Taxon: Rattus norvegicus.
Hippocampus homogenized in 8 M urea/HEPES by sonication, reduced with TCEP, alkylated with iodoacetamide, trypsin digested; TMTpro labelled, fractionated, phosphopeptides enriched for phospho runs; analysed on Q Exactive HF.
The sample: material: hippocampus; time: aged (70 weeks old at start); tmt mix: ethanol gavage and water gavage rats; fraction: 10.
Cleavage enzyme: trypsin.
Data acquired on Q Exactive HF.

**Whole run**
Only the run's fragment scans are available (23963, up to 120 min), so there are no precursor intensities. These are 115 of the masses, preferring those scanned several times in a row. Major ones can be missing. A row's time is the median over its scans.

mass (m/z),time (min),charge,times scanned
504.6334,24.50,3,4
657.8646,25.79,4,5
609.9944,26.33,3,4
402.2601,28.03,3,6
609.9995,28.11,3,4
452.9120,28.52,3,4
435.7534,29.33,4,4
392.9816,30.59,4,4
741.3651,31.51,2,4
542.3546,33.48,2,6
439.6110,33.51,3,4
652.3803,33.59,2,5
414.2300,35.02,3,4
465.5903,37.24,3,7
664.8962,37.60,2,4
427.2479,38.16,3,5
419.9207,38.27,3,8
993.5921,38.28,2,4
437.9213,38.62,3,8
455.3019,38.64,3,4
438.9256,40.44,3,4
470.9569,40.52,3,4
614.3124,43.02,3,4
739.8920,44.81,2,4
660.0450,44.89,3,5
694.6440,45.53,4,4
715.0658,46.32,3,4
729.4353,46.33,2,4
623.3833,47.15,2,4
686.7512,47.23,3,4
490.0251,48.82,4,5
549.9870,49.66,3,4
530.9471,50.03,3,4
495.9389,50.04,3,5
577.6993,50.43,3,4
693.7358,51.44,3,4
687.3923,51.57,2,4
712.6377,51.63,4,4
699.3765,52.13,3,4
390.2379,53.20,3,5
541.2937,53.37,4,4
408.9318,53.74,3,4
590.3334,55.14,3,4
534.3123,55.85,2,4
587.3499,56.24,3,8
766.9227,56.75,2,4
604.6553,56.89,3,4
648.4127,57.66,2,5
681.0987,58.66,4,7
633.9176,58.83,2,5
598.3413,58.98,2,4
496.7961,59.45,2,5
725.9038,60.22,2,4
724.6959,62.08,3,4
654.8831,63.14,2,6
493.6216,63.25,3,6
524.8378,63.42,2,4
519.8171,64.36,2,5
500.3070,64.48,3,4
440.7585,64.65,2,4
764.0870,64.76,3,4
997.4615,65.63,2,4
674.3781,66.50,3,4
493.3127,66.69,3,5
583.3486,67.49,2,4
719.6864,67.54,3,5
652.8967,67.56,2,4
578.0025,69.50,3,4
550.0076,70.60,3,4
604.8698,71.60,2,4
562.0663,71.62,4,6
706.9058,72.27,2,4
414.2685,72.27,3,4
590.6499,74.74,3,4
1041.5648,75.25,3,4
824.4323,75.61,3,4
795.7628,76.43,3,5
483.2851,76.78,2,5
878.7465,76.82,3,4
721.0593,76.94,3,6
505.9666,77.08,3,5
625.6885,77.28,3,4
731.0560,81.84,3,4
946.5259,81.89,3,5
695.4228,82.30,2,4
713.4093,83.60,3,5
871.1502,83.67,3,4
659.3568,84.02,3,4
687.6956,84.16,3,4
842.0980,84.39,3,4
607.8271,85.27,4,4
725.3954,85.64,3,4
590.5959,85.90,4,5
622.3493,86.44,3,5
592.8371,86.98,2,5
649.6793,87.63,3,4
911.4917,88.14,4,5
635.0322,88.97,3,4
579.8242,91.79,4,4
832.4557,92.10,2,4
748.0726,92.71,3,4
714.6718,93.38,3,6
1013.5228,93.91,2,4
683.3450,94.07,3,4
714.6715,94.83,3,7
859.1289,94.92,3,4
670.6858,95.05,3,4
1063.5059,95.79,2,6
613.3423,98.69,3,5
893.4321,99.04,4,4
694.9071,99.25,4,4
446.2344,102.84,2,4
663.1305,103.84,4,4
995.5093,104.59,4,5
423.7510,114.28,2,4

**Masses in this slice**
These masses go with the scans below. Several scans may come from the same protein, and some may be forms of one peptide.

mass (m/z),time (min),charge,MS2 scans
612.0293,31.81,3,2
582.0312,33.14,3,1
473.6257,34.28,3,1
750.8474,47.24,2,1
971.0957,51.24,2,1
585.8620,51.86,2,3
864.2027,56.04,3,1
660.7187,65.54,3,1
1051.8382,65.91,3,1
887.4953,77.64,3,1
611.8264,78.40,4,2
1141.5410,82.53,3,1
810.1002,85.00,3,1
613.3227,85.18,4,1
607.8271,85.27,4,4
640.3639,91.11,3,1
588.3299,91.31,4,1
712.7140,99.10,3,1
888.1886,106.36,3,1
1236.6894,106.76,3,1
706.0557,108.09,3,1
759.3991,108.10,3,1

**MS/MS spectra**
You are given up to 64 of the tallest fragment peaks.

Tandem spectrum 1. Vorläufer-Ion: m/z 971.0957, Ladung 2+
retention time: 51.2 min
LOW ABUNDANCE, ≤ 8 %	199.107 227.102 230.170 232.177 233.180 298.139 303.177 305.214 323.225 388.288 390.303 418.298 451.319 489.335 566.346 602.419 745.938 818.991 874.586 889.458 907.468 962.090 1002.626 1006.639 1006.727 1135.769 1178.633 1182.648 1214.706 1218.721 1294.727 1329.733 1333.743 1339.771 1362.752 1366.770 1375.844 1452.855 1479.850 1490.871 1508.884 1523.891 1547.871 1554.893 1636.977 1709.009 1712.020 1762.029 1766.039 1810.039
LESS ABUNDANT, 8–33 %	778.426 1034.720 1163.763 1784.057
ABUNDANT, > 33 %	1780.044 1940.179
Annotation:
intact tag 305.214
a1 390.303
b1 418.298
y1 451.319
b2 489.335
y2 566.346
b3 602.419
b8++ 745.938
y4 778.426
y5-H2O 889.458
y5 907.468
prec-H2O++ 962.090
a4 1006.727
b4 1034.720
a5 1135.769
b5 1163.763
y6 1339.771
b7 1375.844
y7 1452.855
b8 1490.871
y8 1523.891
Candidate sequences:
  (tmtpro)-LAIK(tmtpro)EPDDK(tmtpro), probability 0.99
Protein: ATP-dependent 6-phosphofructokinase, platelet type (Pfkp, P47860)

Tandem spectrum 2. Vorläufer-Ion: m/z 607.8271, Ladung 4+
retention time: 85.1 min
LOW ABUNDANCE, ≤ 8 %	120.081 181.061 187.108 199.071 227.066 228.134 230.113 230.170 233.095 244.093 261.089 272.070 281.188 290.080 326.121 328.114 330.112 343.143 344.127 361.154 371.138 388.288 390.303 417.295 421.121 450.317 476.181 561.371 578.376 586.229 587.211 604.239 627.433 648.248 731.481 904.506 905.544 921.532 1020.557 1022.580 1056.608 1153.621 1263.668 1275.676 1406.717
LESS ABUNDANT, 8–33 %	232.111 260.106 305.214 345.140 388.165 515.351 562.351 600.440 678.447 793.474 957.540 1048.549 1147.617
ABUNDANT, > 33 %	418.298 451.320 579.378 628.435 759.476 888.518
Annotation:
VQ internal 228.134
TQ internal 230.113
C(cam)V-CO internal 232.111
MT internal 233.095
QD internal 244.093
C(cam)V internal 260.106
ME internal 261.089
EC(cam)-H2O internal 272.070
EC(cam) internal 290.080
intact tag 305.214
QMT-H2O internal 343.143
TQD internal 345.140
QMT internal 361.154
C(cam)VQ internal 388.165
a1 390.303
b1 418.298
MEC(cam) internal 421.121
y1 451.320
MTQD internal 476.181
b2 515.351
y2-H2O 561.371
y2-NH3 562.351
y2 579.378
a3 600.440
b3 628.435
y3 678.447
a4 731.481
b4 759.476
y4 793.474
b5 888.518
y5-NH3 904.506
y5 921.532
a6 1020.557
y6 1022.580
b6 1048.549
b7 1147.617
y7 1153.621
y8-H2O 1263.668
b8 1275.676
b9 1406.717
Candidate sequences:
  (tmtpro)-LPLMEC(cam)VQMTQDVQK(tmtpro), probability 0.99
Protein: ATP-dependent 6-phosphofructokinase, platelet type (Pfkp, P47860)

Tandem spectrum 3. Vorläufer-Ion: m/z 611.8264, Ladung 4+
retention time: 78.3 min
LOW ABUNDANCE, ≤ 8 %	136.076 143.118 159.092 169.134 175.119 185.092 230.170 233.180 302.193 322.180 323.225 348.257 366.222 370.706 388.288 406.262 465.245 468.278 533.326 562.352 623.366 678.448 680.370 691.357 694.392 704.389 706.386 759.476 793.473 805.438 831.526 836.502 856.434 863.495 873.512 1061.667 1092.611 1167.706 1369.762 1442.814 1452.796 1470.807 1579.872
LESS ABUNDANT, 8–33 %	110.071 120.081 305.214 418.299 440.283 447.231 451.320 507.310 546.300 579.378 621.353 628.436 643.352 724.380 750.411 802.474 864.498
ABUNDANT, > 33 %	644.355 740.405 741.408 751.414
Relative to scan 2, this peptide measures about 16.00 Da heavier. Shared peaks include scan 2's b1, b3, b4, y1, y2, y3 and y4.
Annotation:
intact tag 305.214
b1 418.299
y1 451.320
y2-NH3 562.352
y2 579.378
b3 628.436
y3 678.448
b4 759.476
y4 793.473
Candidate sequences:
  (tmtpro)-LPLMEC(cam)VQM(ox)TQDVQK(tmtpro), probability 0.75
  (tmtpro)-LPLM(ox)EC(cam)VQMTQDVQK(tmtpro), probability 0.15
Protein: ATP-dependent 6-phosphofructokinase, platelet type (Pfkp, P47860)
Probably mixed in: (tmtpro)-TTWGILDPPVGNTR, charge 3, m/z 611.01; its peaks: y1 175.119, y4 447.231, b2 507.310, y5 546.300, y6 643.352, y7 740.405, b4 750.411, b5 863.495

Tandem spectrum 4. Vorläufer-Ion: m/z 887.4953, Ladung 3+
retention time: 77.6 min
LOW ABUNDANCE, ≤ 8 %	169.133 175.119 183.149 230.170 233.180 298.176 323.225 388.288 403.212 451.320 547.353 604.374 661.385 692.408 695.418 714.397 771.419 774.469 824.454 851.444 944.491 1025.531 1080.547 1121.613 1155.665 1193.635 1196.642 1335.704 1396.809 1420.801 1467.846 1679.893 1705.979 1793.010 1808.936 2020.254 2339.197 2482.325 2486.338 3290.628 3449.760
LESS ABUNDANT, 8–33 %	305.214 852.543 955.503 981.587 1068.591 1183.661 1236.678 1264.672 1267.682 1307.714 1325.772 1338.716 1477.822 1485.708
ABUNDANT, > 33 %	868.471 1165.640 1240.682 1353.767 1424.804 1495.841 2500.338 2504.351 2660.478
Annotation:
y1 175.119
PIS internal 298.176
intact tag 305.214
y3 403.212
y6 714.397
y7 771.419
y8-NH3 851.444
b2 852.543
y8 868.471
y9 955.503
b3 981.587
y10 1068.591
a4 1155.665
y11 1165.640
b4 1183.661
y12 1236.678
b5 1240.682
y13 1307.714
a6 1325.772
b6 1353.767
a7 1396.809
y14 1420.801
b7 1424.804
a8 1467.846
y15 1477.822
b8 1495.841
y16 1679.893
b10 1705.979
b11 1793.010
y17 1808.936
prec 2660.478
Candidate sequences:
  (tmtpro)-K(tmtpro)DEW(ox)GLAAPISPGPLTPMR, probability 0.90
Protein: Microtubule-associated protein 2 (Map2, P15146)

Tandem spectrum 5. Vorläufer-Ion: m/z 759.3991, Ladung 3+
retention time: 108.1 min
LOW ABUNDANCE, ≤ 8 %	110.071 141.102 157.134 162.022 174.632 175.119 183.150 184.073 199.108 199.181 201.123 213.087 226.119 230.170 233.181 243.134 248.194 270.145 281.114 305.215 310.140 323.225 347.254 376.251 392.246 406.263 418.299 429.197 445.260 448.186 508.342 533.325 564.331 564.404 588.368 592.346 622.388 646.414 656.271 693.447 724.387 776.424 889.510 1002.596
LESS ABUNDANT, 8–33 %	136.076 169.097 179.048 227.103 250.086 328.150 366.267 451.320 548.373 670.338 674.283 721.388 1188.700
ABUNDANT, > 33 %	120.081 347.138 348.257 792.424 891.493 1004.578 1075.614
Annotation:
PA-CO internal 141.102
PA internal 169.097
y1 179.048
TP internal 199.108
PE internal 227.103
LE internal 243.134
y2 250.086
ATP internal 270.145
intact tag 305.215
TPE-H2O internal 310.140
TPE internal 328.150
y3 347.138
TPET internal 429.197
y4 448.186
b3 592.346
y6-H2O 656.271
y6 674.283
b4 721.388
b5 792.424
b6 891.493
b7 1004.578
b8 1075.614
b9 1188.700
Candidate sequences:
  (tmtpro)-MGVEAVLALLEATPETPAC(cam), probability 0.99
Protein: ATP-dependent 6-phosphofructokinase, platelet type (Pfkp, P47860)

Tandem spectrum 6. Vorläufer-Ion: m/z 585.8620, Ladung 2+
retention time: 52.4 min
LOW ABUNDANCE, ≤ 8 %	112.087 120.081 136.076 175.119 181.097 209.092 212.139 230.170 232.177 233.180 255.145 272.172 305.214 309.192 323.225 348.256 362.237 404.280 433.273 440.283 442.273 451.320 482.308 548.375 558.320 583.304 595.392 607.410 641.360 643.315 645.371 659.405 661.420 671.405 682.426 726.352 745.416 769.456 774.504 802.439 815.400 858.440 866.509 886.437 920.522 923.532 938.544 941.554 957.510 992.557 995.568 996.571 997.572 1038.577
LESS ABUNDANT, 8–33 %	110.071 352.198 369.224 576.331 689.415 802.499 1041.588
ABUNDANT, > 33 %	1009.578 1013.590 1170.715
Annotation:
R-NH3 immonium 112.087
y1 175.119
y2-NH3 255.145
y2 272.172
intact tag 305.214
y3-NH3 352.198
y3 369.224
y4 482.308
b3-H2O 558.320
b3 576.331
y5 595.392
a4 661.420
b4-H2O 671.405
y6 682.426
b4 689.415
y7 769.456
a5 774.504
b5 802.499
prec 1170.715
Candidate sequences:
  (tmtpro)-PSSILPPR, probability 0.99
Protein: Microtubule-associated protein 2 (Map2, P15146)

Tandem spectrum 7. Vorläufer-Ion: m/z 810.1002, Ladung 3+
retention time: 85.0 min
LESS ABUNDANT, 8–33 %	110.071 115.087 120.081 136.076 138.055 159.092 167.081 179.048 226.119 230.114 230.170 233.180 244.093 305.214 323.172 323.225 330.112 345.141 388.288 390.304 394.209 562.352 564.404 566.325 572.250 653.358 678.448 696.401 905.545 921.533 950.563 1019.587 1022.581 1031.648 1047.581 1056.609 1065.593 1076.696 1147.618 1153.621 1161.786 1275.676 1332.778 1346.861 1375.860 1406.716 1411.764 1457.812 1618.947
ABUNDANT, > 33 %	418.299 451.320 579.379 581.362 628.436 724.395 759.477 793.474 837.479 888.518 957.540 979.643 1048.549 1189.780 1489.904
Same neutral mass as scan 2, in a different charge state and at about the same time. Recurring here: that scan's b9, y1, y2, y3, y4, y5, y6 and y7.
Annotation:
TQ internal 230.114
QD internal 244.093
intact tag 305.214
TQD internal 345.141
a1 390.304
b1 418.299
y1 451.320
y2-NH3 562.352
y2 579.379
b3 628.436
y3 678.448
b4 759.477
y4 793.474
b5 888.518
y5 921.533
y6 1022.581
b6 1048.549
b7 1147.618
y7 1153.621
b8 1275.676
b9 1406.716
Candidate sequences:
  (tmtpro)-LPLMEC(cam)VQMTQDVQK(tmtpro), probability 0.99
Protein: ATP-dependent 6-phosphofructokinase, platelet type (Pfkp, P47860)

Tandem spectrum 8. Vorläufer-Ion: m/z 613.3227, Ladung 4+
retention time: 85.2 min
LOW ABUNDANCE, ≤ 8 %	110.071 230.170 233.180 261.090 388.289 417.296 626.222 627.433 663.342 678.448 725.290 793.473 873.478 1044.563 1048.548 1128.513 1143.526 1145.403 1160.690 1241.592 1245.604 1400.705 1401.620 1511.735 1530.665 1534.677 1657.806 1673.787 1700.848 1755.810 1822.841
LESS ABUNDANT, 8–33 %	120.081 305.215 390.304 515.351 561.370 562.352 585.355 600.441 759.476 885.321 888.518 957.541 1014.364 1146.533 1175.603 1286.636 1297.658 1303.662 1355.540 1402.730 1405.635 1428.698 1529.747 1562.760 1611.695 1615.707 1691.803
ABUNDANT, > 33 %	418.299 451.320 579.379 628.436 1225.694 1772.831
Annotation: no assignments
Candidate sequences: no reliable match

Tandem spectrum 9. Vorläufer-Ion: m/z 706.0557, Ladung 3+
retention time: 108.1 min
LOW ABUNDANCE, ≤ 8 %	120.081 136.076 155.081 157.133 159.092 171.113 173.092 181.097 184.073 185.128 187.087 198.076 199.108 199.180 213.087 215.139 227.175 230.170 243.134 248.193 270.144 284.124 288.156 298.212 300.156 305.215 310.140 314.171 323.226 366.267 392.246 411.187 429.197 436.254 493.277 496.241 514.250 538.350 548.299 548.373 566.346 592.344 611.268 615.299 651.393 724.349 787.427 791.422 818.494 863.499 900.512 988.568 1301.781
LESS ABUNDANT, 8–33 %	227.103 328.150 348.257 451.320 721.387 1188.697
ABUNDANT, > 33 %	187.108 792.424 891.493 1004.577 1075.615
Compared with scan 5, this peptide measures about 160.03 Da lighter. Recurring here: scan 5's b3, b4, b5, b6, b7, b8 and b9. Shifted by that mass: scan 5's y3 to 187.108 (y2 here), y4 to 288.156 (y3 here), y6 to 514.250 (y5 here).
Annotation:
AT-H2O internal 155.081
LA-CO internal 157.133
AV internal 171.113
AT internal 173.092
TP-H2O internal 181.097
LA internal 185.128
y2 187.108
TP internal 199.108
LL-CO internal 199.180
LE-CO internal 215.139
PE internal 227.103
LL internal 227.175
LE internal 243.134
y3-H2O 270.144
y3 288.156
LAL internal 298.212
VEA internal 300.156
intact tag 305.215
TPE-H2O internal 310.140
LEA internal 314.171
TPE internal 328.150
TPET internal 429.197
b1 436.254
b2 493.277
y5-H2O 496.241
y5 514.250
b3 592.344
y6 615.299
b4 721.387
b5 792.424
a6 863.499
b6 891.493
b7 1004.577
b8 1075.615
b9 1188.697
b10 1301.781
Candidate sequences:
  (tmtpro)-MGVEAVLALLEATPETPA, probability 0.99
Protein: ATP-dependent 6-phosphofructokinase, platelet type (Pfkp, P47860)

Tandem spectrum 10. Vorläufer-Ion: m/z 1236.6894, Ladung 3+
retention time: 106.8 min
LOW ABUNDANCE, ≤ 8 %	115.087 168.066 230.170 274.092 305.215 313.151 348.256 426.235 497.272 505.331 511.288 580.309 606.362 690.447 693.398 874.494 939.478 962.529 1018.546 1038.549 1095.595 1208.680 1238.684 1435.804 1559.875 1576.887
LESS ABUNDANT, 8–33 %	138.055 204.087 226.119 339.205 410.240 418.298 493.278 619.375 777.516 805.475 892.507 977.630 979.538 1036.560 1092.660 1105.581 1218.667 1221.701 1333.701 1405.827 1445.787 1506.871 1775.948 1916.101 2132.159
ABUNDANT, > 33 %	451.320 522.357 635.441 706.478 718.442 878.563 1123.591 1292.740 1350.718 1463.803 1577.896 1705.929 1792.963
Annotation:
PQ internal 226.119
intact tag 305.215
SPQ internal 313.151
PQL internal 339.205
PQLA internal 410.240
b1 418.298
SPQL internal 426.235
y1 451.320
b2 505.331
PQLAT internal 511.288
y2 522.357
b3 619.375
y3 635.441
a4 690.447
y4 706.478
b4 718.442
y5 777.516
b5 805.475
b6-H2O 874.494
y6 878.563
b6 892.507
y7 977.630
b7 979.538
b8-H2O 1018.546
b8 1036.560
y8 1092.660
a9 1095.595
b9-H2O 1105.581
b9 1123.591
b10-H2O 1218.667
y9 1221.701
y10 1292.740
b11-NH3 1333.701
b11 1350.718
y11 1405.827
a12 1435.804
b12-H2O 1445.787
b12 1463.803
y12 1506.871
b13 1576.887
y13 1577.896
b14 1705.929
b15-NH3 1775.948
b15 1792.963
y16 1916.101
y18 2132.159
Candidate sequences:
  (tmtpro)-LSNVSSSGSINLLESPQLATLAEDVTAALAK(tmtpro), probability 0.99
Protein: Microtubule-associated protein 2 (Map2, P15146)

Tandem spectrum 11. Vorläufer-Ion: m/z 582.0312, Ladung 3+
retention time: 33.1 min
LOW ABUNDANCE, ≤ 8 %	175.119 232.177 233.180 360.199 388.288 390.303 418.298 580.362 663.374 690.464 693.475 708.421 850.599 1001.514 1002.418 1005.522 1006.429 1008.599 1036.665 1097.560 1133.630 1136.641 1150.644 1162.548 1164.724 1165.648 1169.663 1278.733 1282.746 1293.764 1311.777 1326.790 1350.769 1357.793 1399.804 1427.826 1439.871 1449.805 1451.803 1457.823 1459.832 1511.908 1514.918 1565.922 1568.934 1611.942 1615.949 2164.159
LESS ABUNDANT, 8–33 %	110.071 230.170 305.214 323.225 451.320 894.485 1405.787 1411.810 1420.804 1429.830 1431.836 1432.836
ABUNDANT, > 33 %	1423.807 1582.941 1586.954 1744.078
Annotation:
intact tag 305.214
a1 390.303
b1 418.298
y1 451.320
y2 580.362
y3 708.421
b2 850.599
y5 894.485
b4 1036.665
b5 1164.724
b6 1293.764
y6 1326.790
prec 1744.078
Candidate sequences:
  (tmtpro)-LK(tmtpro)GEQEK(tmtpro), probability 0.55
  (tmtpro)-IK(tmtpro)GEQEK(tmtpro), probability 0.35
Protein: Microtubule-associated protein 2 (Map2, P15146) (or a close relative)

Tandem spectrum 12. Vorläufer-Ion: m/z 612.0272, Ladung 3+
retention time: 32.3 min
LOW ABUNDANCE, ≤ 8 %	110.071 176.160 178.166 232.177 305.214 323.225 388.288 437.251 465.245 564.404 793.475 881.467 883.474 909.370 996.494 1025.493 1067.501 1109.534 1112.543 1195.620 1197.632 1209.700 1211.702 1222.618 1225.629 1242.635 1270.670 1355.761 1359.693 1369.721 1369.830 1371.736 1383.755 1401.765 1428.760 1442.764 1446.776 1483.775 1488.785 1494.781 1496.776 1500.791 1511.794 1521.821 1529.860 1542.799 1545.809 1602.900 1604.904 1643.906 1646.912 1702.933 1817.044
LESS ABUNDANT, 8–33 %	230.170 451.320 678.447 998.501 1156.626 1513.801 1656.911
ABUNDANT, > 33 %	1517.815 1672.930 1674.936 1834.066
Annotation:
intact tag 305.214
a1 437.251
y1 451.320
b1 465.245
y2 564.404
y3 678.447
y4 793.475
b5 1156.626
b6 1270.670
a7 1355.761
y7 1369.830
b7 1383.755
prec 1834.066
Candidate sequences:
  (tmtpro)-C(cam)GSK(tmtpro)DNIK(tmtpro), probability 0.90
Protein: Microtubule-associated protein 2 (Map2, P15146) (or a close relative)

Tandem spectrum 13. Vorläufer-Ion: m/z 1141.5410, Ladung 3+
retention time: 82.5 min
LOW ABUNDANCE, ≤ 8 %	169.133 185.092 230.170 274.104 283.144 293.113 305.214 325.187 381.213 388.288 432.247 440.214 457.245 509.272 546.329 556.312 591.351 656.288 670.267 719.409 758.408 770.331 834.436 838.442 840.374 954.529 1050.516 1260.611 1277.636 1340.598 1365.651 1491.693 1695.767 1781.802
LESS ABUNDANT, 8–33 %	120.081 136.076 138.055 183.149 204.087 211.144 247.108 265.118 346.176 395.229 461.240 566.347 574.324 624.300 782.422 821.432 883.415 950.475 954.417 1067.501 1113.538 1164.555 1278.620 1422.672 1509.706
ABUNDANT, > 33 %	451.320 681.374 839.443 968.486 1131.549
Annotation:
F immonium 120.081
Y immonium 136.076
PL-CO internal 183.149
PS internal 185.092
PL internal 211.144
b2-H2O 247.108
b2 265.118
SGE internal 274.104
YE internal 293.113
intact tag 305.214
PVQ internal 325.187
b3-H2O 346.176
PSPV internal 381.213
PLPS internal 395.229
PVQD internal 440.214
y1 451.320
b4 461.240
PSPVQ internal 509.272
a5 546.329
b5-H2O 556.312
y2 566.347
b5 574.324
PLPSPV internal 591.351
PSPVQD internal 624.300
PVQDSE internal 656.288
y3 681.374
b7 758.408
y4 782.422
y5-H2O 821.432
y5 839.443
y6-H2O 950.475
b9 954.529
y6 968.486
y7-H2O 1113.538
y7 1131.549
y8-H2O 1260.611
y8 1278.620
y9 1365.651
y10 1422.672
y11-H2O 1491.693
y11 1509.706
y13 1695.767
Candidate sequences:
  YTVPLPSPVQDSENLSGESGSFYEGTDDK(tmtpro), probability 0.99
Protein: Microtubule-associated protein 2 (Map2, P15146)

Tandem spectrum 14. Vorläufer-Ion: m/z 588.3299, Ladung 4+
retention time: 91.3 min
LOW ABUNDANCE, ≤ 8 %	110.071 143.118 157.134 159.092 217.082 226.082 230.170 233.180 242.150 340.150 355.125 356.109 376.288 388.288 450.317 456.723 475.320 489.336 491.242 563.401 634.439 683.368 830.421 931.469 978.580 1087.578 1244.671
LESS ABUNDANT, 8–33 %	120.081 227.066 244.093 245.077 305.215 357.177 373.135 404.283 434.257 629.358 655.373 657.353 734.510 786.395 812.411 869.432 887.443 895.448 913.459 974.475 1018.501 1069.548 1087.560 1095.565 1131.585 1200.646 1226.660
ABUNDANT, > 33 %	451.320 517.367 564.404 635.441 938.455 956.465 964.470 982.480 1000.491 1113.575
Annotation:
DE-CO internal 217.082
DE-H2O internal 227.066
IQ internal 242.150
QD internal 244.093
DE internal 245.077
intact tag 305.215
QDE-H2O internal 355.125
IQD internal 357.177
QDE internal 373.135
b1 434.257
y1 451.320
y2 564.404
y3 635.441
b4-H2O 683.368
y4 734.510
b5-H2O 812.411
b5 830.421
b6-H2O 913.459
b6 931.469
y6 978.580
b7-H2O 1000.491
b7 1018.501
b8-H2O 1113.575
b8 1131.585
b9-H2O 1226.660
b9 1244.671
Candidate sequences:
  (tmtpro)-ET(-h2o)SPETSLIQDEVALK(tmtpro), probability 0.50
  (tmtpro)-ETS(-h2o)PETSLIQDEVALK(tmtpro), probability 0.35
Protein: Microtubule-associated protein 2 (Map2, P15146)

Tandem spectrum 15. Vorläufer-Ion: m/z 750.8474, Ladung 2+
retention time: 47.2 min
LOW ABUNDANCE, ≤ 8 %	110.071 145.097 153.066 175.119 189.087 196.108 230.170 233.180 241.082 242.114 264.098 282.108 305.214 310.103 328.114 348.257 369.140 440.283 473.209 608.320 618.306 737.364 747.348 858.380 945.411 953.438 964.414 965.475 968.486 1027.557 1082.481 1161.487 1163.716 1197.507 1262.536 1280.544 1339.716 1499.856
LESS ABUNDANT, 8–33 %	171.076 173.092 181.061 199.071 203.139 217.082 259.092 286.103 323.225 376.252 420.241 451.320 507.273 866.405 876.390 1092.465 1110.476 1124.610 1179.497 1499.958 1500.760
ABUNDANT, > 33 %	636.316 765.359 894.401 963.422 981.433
Annotation:
TA-CO internal 145.097
ST-H2O internal 171.076
TA internal 173.092
ST internal 189.087
SE-H2O internal 199.071
y2 203.139
SE internal 217.082
EE-H2O internal 241.082
EE internal 259.092
intact tag 305.214
b1 420.241
b2 507.273
a3 608.320
b3-H2O 618.306
b3 636.316
a4 737.364
b4-H2O 747.348
b4 765.359
a5 866.405
b5-H2O 876.390
b5 894.401
a6 953.438
b6-H2O 963.422
b6 981.433
a7 1082.481
b7-H2O 1092.465
b7 1110.476
b8-H2O 1179.497
b8 1197.507
b9-H2O 1280.544
Candidate sequences:
  (tmtpro)-DSEEESESTAL, probability 0.99
Protein: Rho GTPase-activating protein 44 (Arhgap44, F1LQX4)

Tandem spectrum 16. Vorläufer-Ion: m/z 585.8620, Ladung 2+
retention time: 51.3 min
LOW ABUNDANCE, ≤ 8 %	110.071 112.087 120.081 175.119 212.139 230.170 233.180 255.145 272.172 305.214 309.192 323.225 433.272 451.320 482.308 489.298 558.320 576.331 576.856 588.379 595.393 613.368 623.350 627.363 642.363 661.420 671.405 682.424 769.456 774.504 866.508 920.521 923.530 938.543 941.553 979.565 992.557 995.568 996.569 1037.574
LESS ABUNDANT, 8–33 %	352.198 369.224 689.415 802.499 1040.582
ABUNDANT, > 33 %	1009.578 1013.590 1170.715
The same precursor as scan 6. Shared peaks include scan 6's b5, y1, y2, y3, y4, y5, y6 and y7.
Annotation:
R-NH3 immonium 112.087
y1 175.119
y2-NH3 255.145
y2 272.172
intact tag 305.214
y3-NH3 352.198
y3 369.224
y4 482.308
b2 489.298
b3-H2O 558.320
b3 576.331
prec-H2O++ 576.856
y5 595.393
a4 661.420
b4-H2O 671.405
y6 682.424
b4 689.415
y7 769.456
a5 774.504
b5 802.499
prec 1170.715
Candidate sequences:
  (tmtpro)-PSSILPPR, probability 0.99
Protein: Microtubule-associated protein 2 (Map2, P15146)

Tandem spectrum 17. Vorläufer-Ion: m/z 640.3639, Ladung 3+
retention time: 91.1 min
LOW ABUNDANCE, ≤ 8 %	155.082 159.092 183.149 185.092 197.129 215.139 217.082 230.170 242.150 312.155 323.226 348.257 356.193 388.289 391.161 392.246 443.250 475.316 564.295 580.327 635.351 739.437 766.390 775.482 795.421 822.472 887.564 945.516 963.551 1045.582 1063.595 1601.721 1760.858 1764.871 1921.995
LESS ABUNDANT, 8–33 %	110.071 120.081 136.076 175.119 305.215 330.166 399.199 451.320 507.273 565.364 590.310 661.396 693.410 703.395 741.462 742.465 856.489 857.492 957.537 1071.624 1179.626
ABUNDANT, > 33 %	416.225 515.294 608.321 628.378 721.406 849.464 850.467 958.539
Annotation:
PG internal 155.082
y1 175.119
VP internal 197.129
TL internal 215.139
DT internal 217.082
LQ internal 242.150
intact tag 305.215
DTL-H2O internal 312.155
DTL internal 330.166
b1 392.246
y4-NH3 399.199
y4 416.225
ITDL internal 443.250
b2 507.273
y5 515.294
a3 580.327
b3-H2O 590.310
b3 608.321
y6 628.378
a4 693.410
b4-H2O 703.395
b4 721.406
y7 741.462
b5 849.464
y8 856.489
b6-NH3 945.516
y9 957.537
b7-H2O 1045.582
b7 1063.595
Candidate sequences:
  (tmtpro)-SDTLQITDLLVPGSR, probability 0.99
Protein: Microtubule-associated protein 2 (Map2, P15146)

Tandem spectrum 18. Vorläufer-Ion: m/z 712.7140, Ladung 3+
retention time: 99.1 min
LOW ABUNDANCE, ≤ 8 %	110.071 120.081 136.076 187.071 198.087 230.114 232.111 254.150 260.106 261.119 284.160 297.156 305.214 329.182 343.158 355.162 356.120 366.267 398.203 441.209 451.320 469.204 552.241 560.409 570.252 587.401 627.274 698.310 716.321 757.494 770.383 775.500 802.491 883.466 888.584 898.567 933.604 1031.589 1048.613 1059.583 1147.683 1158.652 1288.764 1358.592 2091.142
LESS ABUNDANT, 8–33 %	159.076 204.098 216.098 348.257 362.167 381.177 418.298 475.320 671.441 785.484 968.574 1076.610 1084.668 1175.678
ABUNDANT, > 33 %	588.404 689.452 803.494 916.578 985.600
Annotation:
TG internal 159.076
y2-NH3 187.071
TN-H2O internal 198.087
y2 204.098
TN internal 216.098
TGA internal 230.114
C(cam)V-CO internal 232.111
C(cam)V internal 260.106
y3 261.119
intact tag 305.214
ITN internal 329.182
y4 362.167
b1 418.298
b2 475.320
a3 560.409
b3 588.404
b4-H2O 671.441
b4 689.452
y8-H2O 716.321
a5 775.500
b5-H2O 785.484
b5 803.494
a6 888.584
b6-H2O 898.567
b6 916.578
a7 1048.613
b7-NH3 1059.583
b7 1076.610
a8 1147.683
b8-NH3 1158.652
b8 1175.678
b9 1288.764
Candidate sequences:
  (tmtpro)-LGITNLC(cam)VIGGDGSLTGAN, probability 0.99
Protein: ATP-dependent 6-phosphofructokinase, platelet type (Pfkp, P47860)

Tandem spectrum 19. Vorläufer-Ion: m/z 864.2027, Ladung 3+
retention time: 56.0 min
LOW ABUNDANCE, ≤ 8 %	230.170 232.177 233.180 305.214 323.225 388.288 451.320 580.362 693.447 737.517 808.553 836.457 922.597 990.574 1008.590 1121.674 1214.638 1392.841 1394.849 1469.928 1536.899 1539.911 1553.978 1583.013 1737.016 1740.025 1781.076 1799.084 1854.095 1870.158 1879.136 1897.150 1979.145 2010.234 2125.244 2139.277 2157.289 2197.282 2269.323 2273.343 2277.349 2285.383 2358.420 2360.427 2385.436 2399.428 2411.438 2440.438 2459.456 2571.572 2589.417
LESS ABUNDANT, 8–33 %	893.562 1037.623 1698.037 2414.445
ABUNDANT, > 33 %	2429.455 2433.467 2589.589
Annotation:
intact tag 305.214
y1 451.320
y2 580.362
y3 693.447
b1 737.517
b2 808.553
y5 893.562
b3 922.597
y6-H2O 990.574
y6 1008.590
b4 1037.623
y7 1121.674
b5 1469.928
y8 1553.978
b6 1583.013
b7 1698.037
b8-H2O 1781.076
b8 1799.084
y11 1854.095
Candidate sequences:
  (tmtpro)-K(tmtpro)ANDK(tmtpro)LDTVLEK(tmtpro), probability 0.99
Protein: Microtubule-associated protein 2 (Map2, P15146)

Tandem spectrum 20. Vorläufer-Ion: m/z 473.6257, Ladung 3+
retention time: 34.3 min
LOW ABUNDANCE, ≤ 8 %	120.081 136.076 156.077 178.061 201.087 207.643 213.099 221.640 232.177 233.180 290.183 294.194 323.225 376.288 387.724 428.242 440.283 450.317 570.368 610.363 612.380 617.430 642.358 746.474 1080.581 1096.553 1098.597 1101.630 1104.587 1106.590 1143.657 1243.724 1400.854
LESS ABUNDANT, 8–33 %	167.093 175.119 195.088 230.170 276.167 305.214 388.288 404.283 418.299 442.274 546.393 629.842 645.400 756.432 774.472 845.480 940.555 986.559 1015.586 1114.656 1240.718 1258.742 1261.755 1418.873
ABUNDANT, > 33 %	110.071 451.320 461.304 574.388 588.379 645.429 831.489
Annotation:
H immonium 110.071
GH-CO internal 167.093
GH internal 195.088
AE internal 201.087
intact tag 305.214
a1 376.288
y4++ 387.724
b1 404.283
y1 451.320
b2 461.304
a3 546.393
y2-H2O 570.368
b3 574.388
y2 588.379
a4 617.430
y3 645.400
b4 645.429
a5 746.474
y4-H2O 756.432
b5 774.472
b6 831.489
y5 845.480
y6-H2O 940.555
y7 1015.586
Candidate sequences:
  (tmtpro)-VGIAEGHK(tmtpro), probability 0.99
Protein: ATP-dependent 6-phosphofructokinase, platelet type (Pfkp, P47860)

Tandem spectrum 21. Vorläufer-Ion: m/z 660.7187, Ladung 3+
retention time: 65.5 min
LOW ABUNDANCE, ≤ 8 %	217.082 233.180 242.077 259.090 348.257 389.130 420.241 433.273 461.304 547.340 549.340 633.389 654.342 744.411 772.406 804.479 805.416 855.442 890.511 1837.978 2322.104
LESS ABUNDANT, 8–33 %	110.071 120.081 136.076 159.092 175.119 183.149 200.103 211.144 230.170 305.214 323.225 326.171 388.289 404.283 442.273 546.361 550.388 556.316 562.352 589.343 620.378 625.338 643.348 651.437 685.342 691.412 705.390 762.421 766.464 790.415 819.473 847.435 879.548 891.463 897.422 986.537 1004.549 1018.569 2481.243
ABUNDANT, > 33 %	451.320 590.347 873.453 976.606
Annotation:
H immonium 110.071
F immonium 120.081
LP-CO internal 183.149
LP internal 211.144
DT internal 217.082
intact tag 305.214
PLD internal 326.171
b1 442.273
y1 451.320
y2 550.388
b3 556.316
b4-H2O 625.338
b4 643.348
y3 651.437
a5 762.421
y4 766.464
b5-H2O 772.406
b5 790.415
b6-H2O 873.453
y5 879.548
b6 891.463
y6 976.606
b7-H2O 986.537
b7 1004.549
Candidate sequences:
  (tmtpro)-HGGSFTLPLDTVK(tmtpro), probability 0.99
Protein: Microtubule-associated protein 2 (Map2, P15146)

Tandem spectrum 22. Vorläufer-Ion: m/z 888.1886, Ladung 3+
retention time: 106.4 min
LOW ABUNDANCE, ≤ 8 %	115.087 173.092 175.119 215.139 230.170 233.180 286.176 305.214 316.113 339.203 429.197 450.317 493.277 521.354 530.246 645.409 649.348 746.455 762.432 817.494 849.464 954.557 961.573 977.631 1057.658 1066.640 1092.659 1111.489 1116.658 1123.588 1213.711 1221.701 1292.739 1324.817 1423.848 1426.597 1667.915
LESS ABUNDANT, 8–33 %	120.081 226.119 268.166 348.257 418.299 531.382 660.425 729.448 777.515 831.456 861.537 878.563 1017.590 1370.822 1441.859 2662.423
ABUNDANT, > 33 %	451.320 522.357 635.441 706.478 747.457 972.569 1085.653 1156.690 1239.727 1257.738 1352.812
Compared with scan 10, the neutral mass is about 1045.50 Da lighter. The peaks in common include scan 10's y3, y4, y5, y6, y7, y8, y9 and y10. Shifted by that mass: scan 10's b13 to 531.382 (b2 here), b14 to 660.425 (b3 here), b15 to 747.457 (b4 here).
Annotation:
AT internal 173.092
TL internal 215.139
PQ internal 226.119
LAT-H2O internal 268.166
LAT internal 286.176
intact tag 305.214
AED internal 316.113
PQL internal 339.203
b1 418.299
LAED internal 429.197
y1 451.320
y2 522.357
b2 531.382
y3 635.441
b3 660.425
y4 706.478
b4-H2O 729.448
b4 747.457
y5 777.515
y6-NH3 861.537
y6 878.563
b6-H2O 954.557
b6 972.569
y7 977.631
a7 1057.658
b7 1085.653
y8 1092.659
b8 1156.690
y9 1221.701
b9-H2O 1239.727
b9 1257.738
y10 1292.739
b10-H2O 1352.812
b10 1370.822
b11-H2O 1423.848
b11 1441.859
b13-H2O 1667.915
Candidate sequences:
  (tmtpro)-LLESPQLATLAEDVTAALAK(tmtpro), probability 0.99
Protein: Microtubule-associated protein 2 (Map2, P15146)

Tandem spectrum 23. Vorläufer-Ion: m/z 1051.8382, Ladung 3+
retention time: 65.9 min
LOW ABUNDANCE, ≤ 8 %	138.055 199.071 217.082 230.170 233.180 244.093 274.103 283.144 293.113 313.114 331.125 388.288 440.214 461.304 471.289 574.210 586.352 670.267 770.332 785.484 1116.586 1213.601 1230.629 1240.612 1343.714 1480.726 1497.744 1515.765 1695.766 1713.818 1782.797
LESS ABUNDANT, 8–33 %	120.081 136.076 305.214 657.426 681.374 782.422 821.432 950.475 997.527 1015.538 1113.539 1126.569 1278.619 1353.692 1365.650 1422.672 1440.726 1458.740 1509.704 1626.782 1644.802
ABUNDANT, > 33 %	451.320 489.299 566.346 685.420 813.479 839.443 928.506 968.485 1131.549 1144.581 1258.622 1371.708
Relative to scan 13, the neutral mass is about 269.11 Da lighter. The peaks in common include scan 13's y5, y6, y7, y8, y9, y10, y11 and y13. Shifted by that mass: that scan's b7 to 489.299 (b2 here), b9 to 685.420 (b4 here).
Annotation:
F immonium 120.081
Y immonium 136.076
SE-H2O internal 199.071
SE internal 217.082
QD internal 244.093
SGE internal 274.103
YE internal 293.113
intact tag 305.214
QDS-H2O internal 313.114
QDS internal 331.125
PVQD internal 440.214
y1 451.320
a2 461.304
b2-H2O 471.289
b2 489.299
y2 566.346
b3 586.352
a4 657.426
y3 681.374
b4 685.420
y4 782.422
a5 785.484
b5 813.479
y5-H2O 821.432
y5 839.443
b6 928.506
y6-H2O 950.475
y6 968.485
b7-H2O 997.527
b7 1015.538
y7-H2O 1113.539
a8 1116.586
b8-H2O 1126.569
y7 1131.549
b8 1144.581
a9 1230.629
b9-H2O 1240.612
b9 1258.622
y8 1278.619
a10 1343.714
b10-H2O 1353.692
y9 1365.650
b10 1371.708
y10 1422.672
b11-H2O 1440.726
b11 1458.740
b12-H2O 1497.744
y11 1509.704
b12 1515.765
b13-H2O 1626.782
b13 1644.802
y13 1695.766
b14-H2O 1713.818
y14 1782.797
Candidate sequences:
  (tmtpro)-PSPVQDSENLSGESGSFYEGTDDK(tmtpro), probability 0.99
Protein: Microtubule-associated protein 2 (Map2, P15146)

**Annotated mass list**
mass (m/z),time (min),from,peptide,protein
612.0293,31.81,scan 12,(tmtpro)-C(cam)GSK(tmtpro)DNIK(tmtpro),Map2 (or a close relative)
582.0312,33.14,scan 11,(tmtpro)-LK(tmtpro)GEQEK(tmtpro) (I or L uncertain),Map2 (or a close relative)
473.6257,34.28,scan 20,(tmtpro)-VGIAEGHK(tmtpro),Pfkp
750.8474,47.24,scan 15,(tmtpro)-DSEEESESTAL,Arhgap44
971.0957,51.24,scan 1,(tmtpro)-LAIK(tmtpro)EPDDK(tmtpro),Pfkp
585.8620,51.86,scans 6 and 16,(tmtpro)-PSSILPPR,Map2
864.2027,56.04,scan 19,(tmtpro)-K(tmtpro)ANDK(tmtpro)LDTVLEK(tmtpro),Map2
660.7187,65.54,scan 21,(tmtpro)-HGGSFTLPLDTVK(tmtpro),Map2
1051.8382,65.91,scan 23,(tmtpro)-PSPVQDSENLSGESGSFYEGTDDK(tmtpro),Map2
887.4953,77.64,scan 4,(tmtpro)-K(tmtpro)DEW(ox)GLAAPISPGPLTPMR,Map2
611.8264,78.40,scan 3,(tmtpro)-LPLMEC(cam)VQM(ox)TQDVQK(tmtpro) (site uncertain),Pfkp
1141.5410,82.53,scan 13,YTVPLPSPVQDSENLSGESGSFYEGTDDK(tmtpro),Map2
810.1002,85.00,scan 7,(tmtpro)-LPLMEC(cam)VQMTQDVQK(tmtpro),Pfkp
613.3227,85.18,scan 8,unlabelled,-
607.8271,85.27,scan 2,(tmtpro)-LPLMEC(cam)VQMTQDVQK(tmtpro),Pfkp
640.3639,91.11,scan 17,(tmtpro)-SDTLQITDLLVPGSR,Map2
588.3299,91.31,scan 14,(tmtpro)-ET(-h2o)SPETSLIQDEVALK(tmtpro) (site uncertain),Map2
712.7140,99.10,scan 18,(tmtpro)-LGITNLC(cam)VIGGDGSLTGAN,Pfkp
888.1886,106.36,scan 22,(tmtpro)-LLESPQLATLAEDVTAALAK(tmtpro),Map2
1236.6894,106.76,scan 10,(tmtpro)-LSNVSSSGSINLLESPQLATLAEDVTAALAK(tmtpro),Map2
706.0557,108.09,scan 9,(tmtpro)-MGVEAVLALLEATPETPA,Pfkp
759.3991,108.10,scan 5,(tmtpro)-MGVEAVLALLEATPETPAC(cam),Pfkp

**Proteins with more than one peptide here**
- Scans 1, 2, 3, 5, 7, 9, 18 and 20: 6 peptides of ATP-dependent 6-phosphofructokinase, platelet type (Pfkp, P47860). These scans cover residues 117-135, 325-343, 355-369, 397-405 and 435-442 of its 788 residues.
- Scans 4, 6, 10, 11, 12, 13, 14, 16, 17, 19, 21, 22 and 23: 12 peptides of Microtubule-associated protein 2 (Map2, P15146). These scans cover residues 106-112, 275-293, 318-330, 878-906, 958-969, 1160-1175, 1259-1273, 1551-1558, 1711-1718 and 1828-1858 of its 1861 residues. 2 of the peptides could also come from a close relative.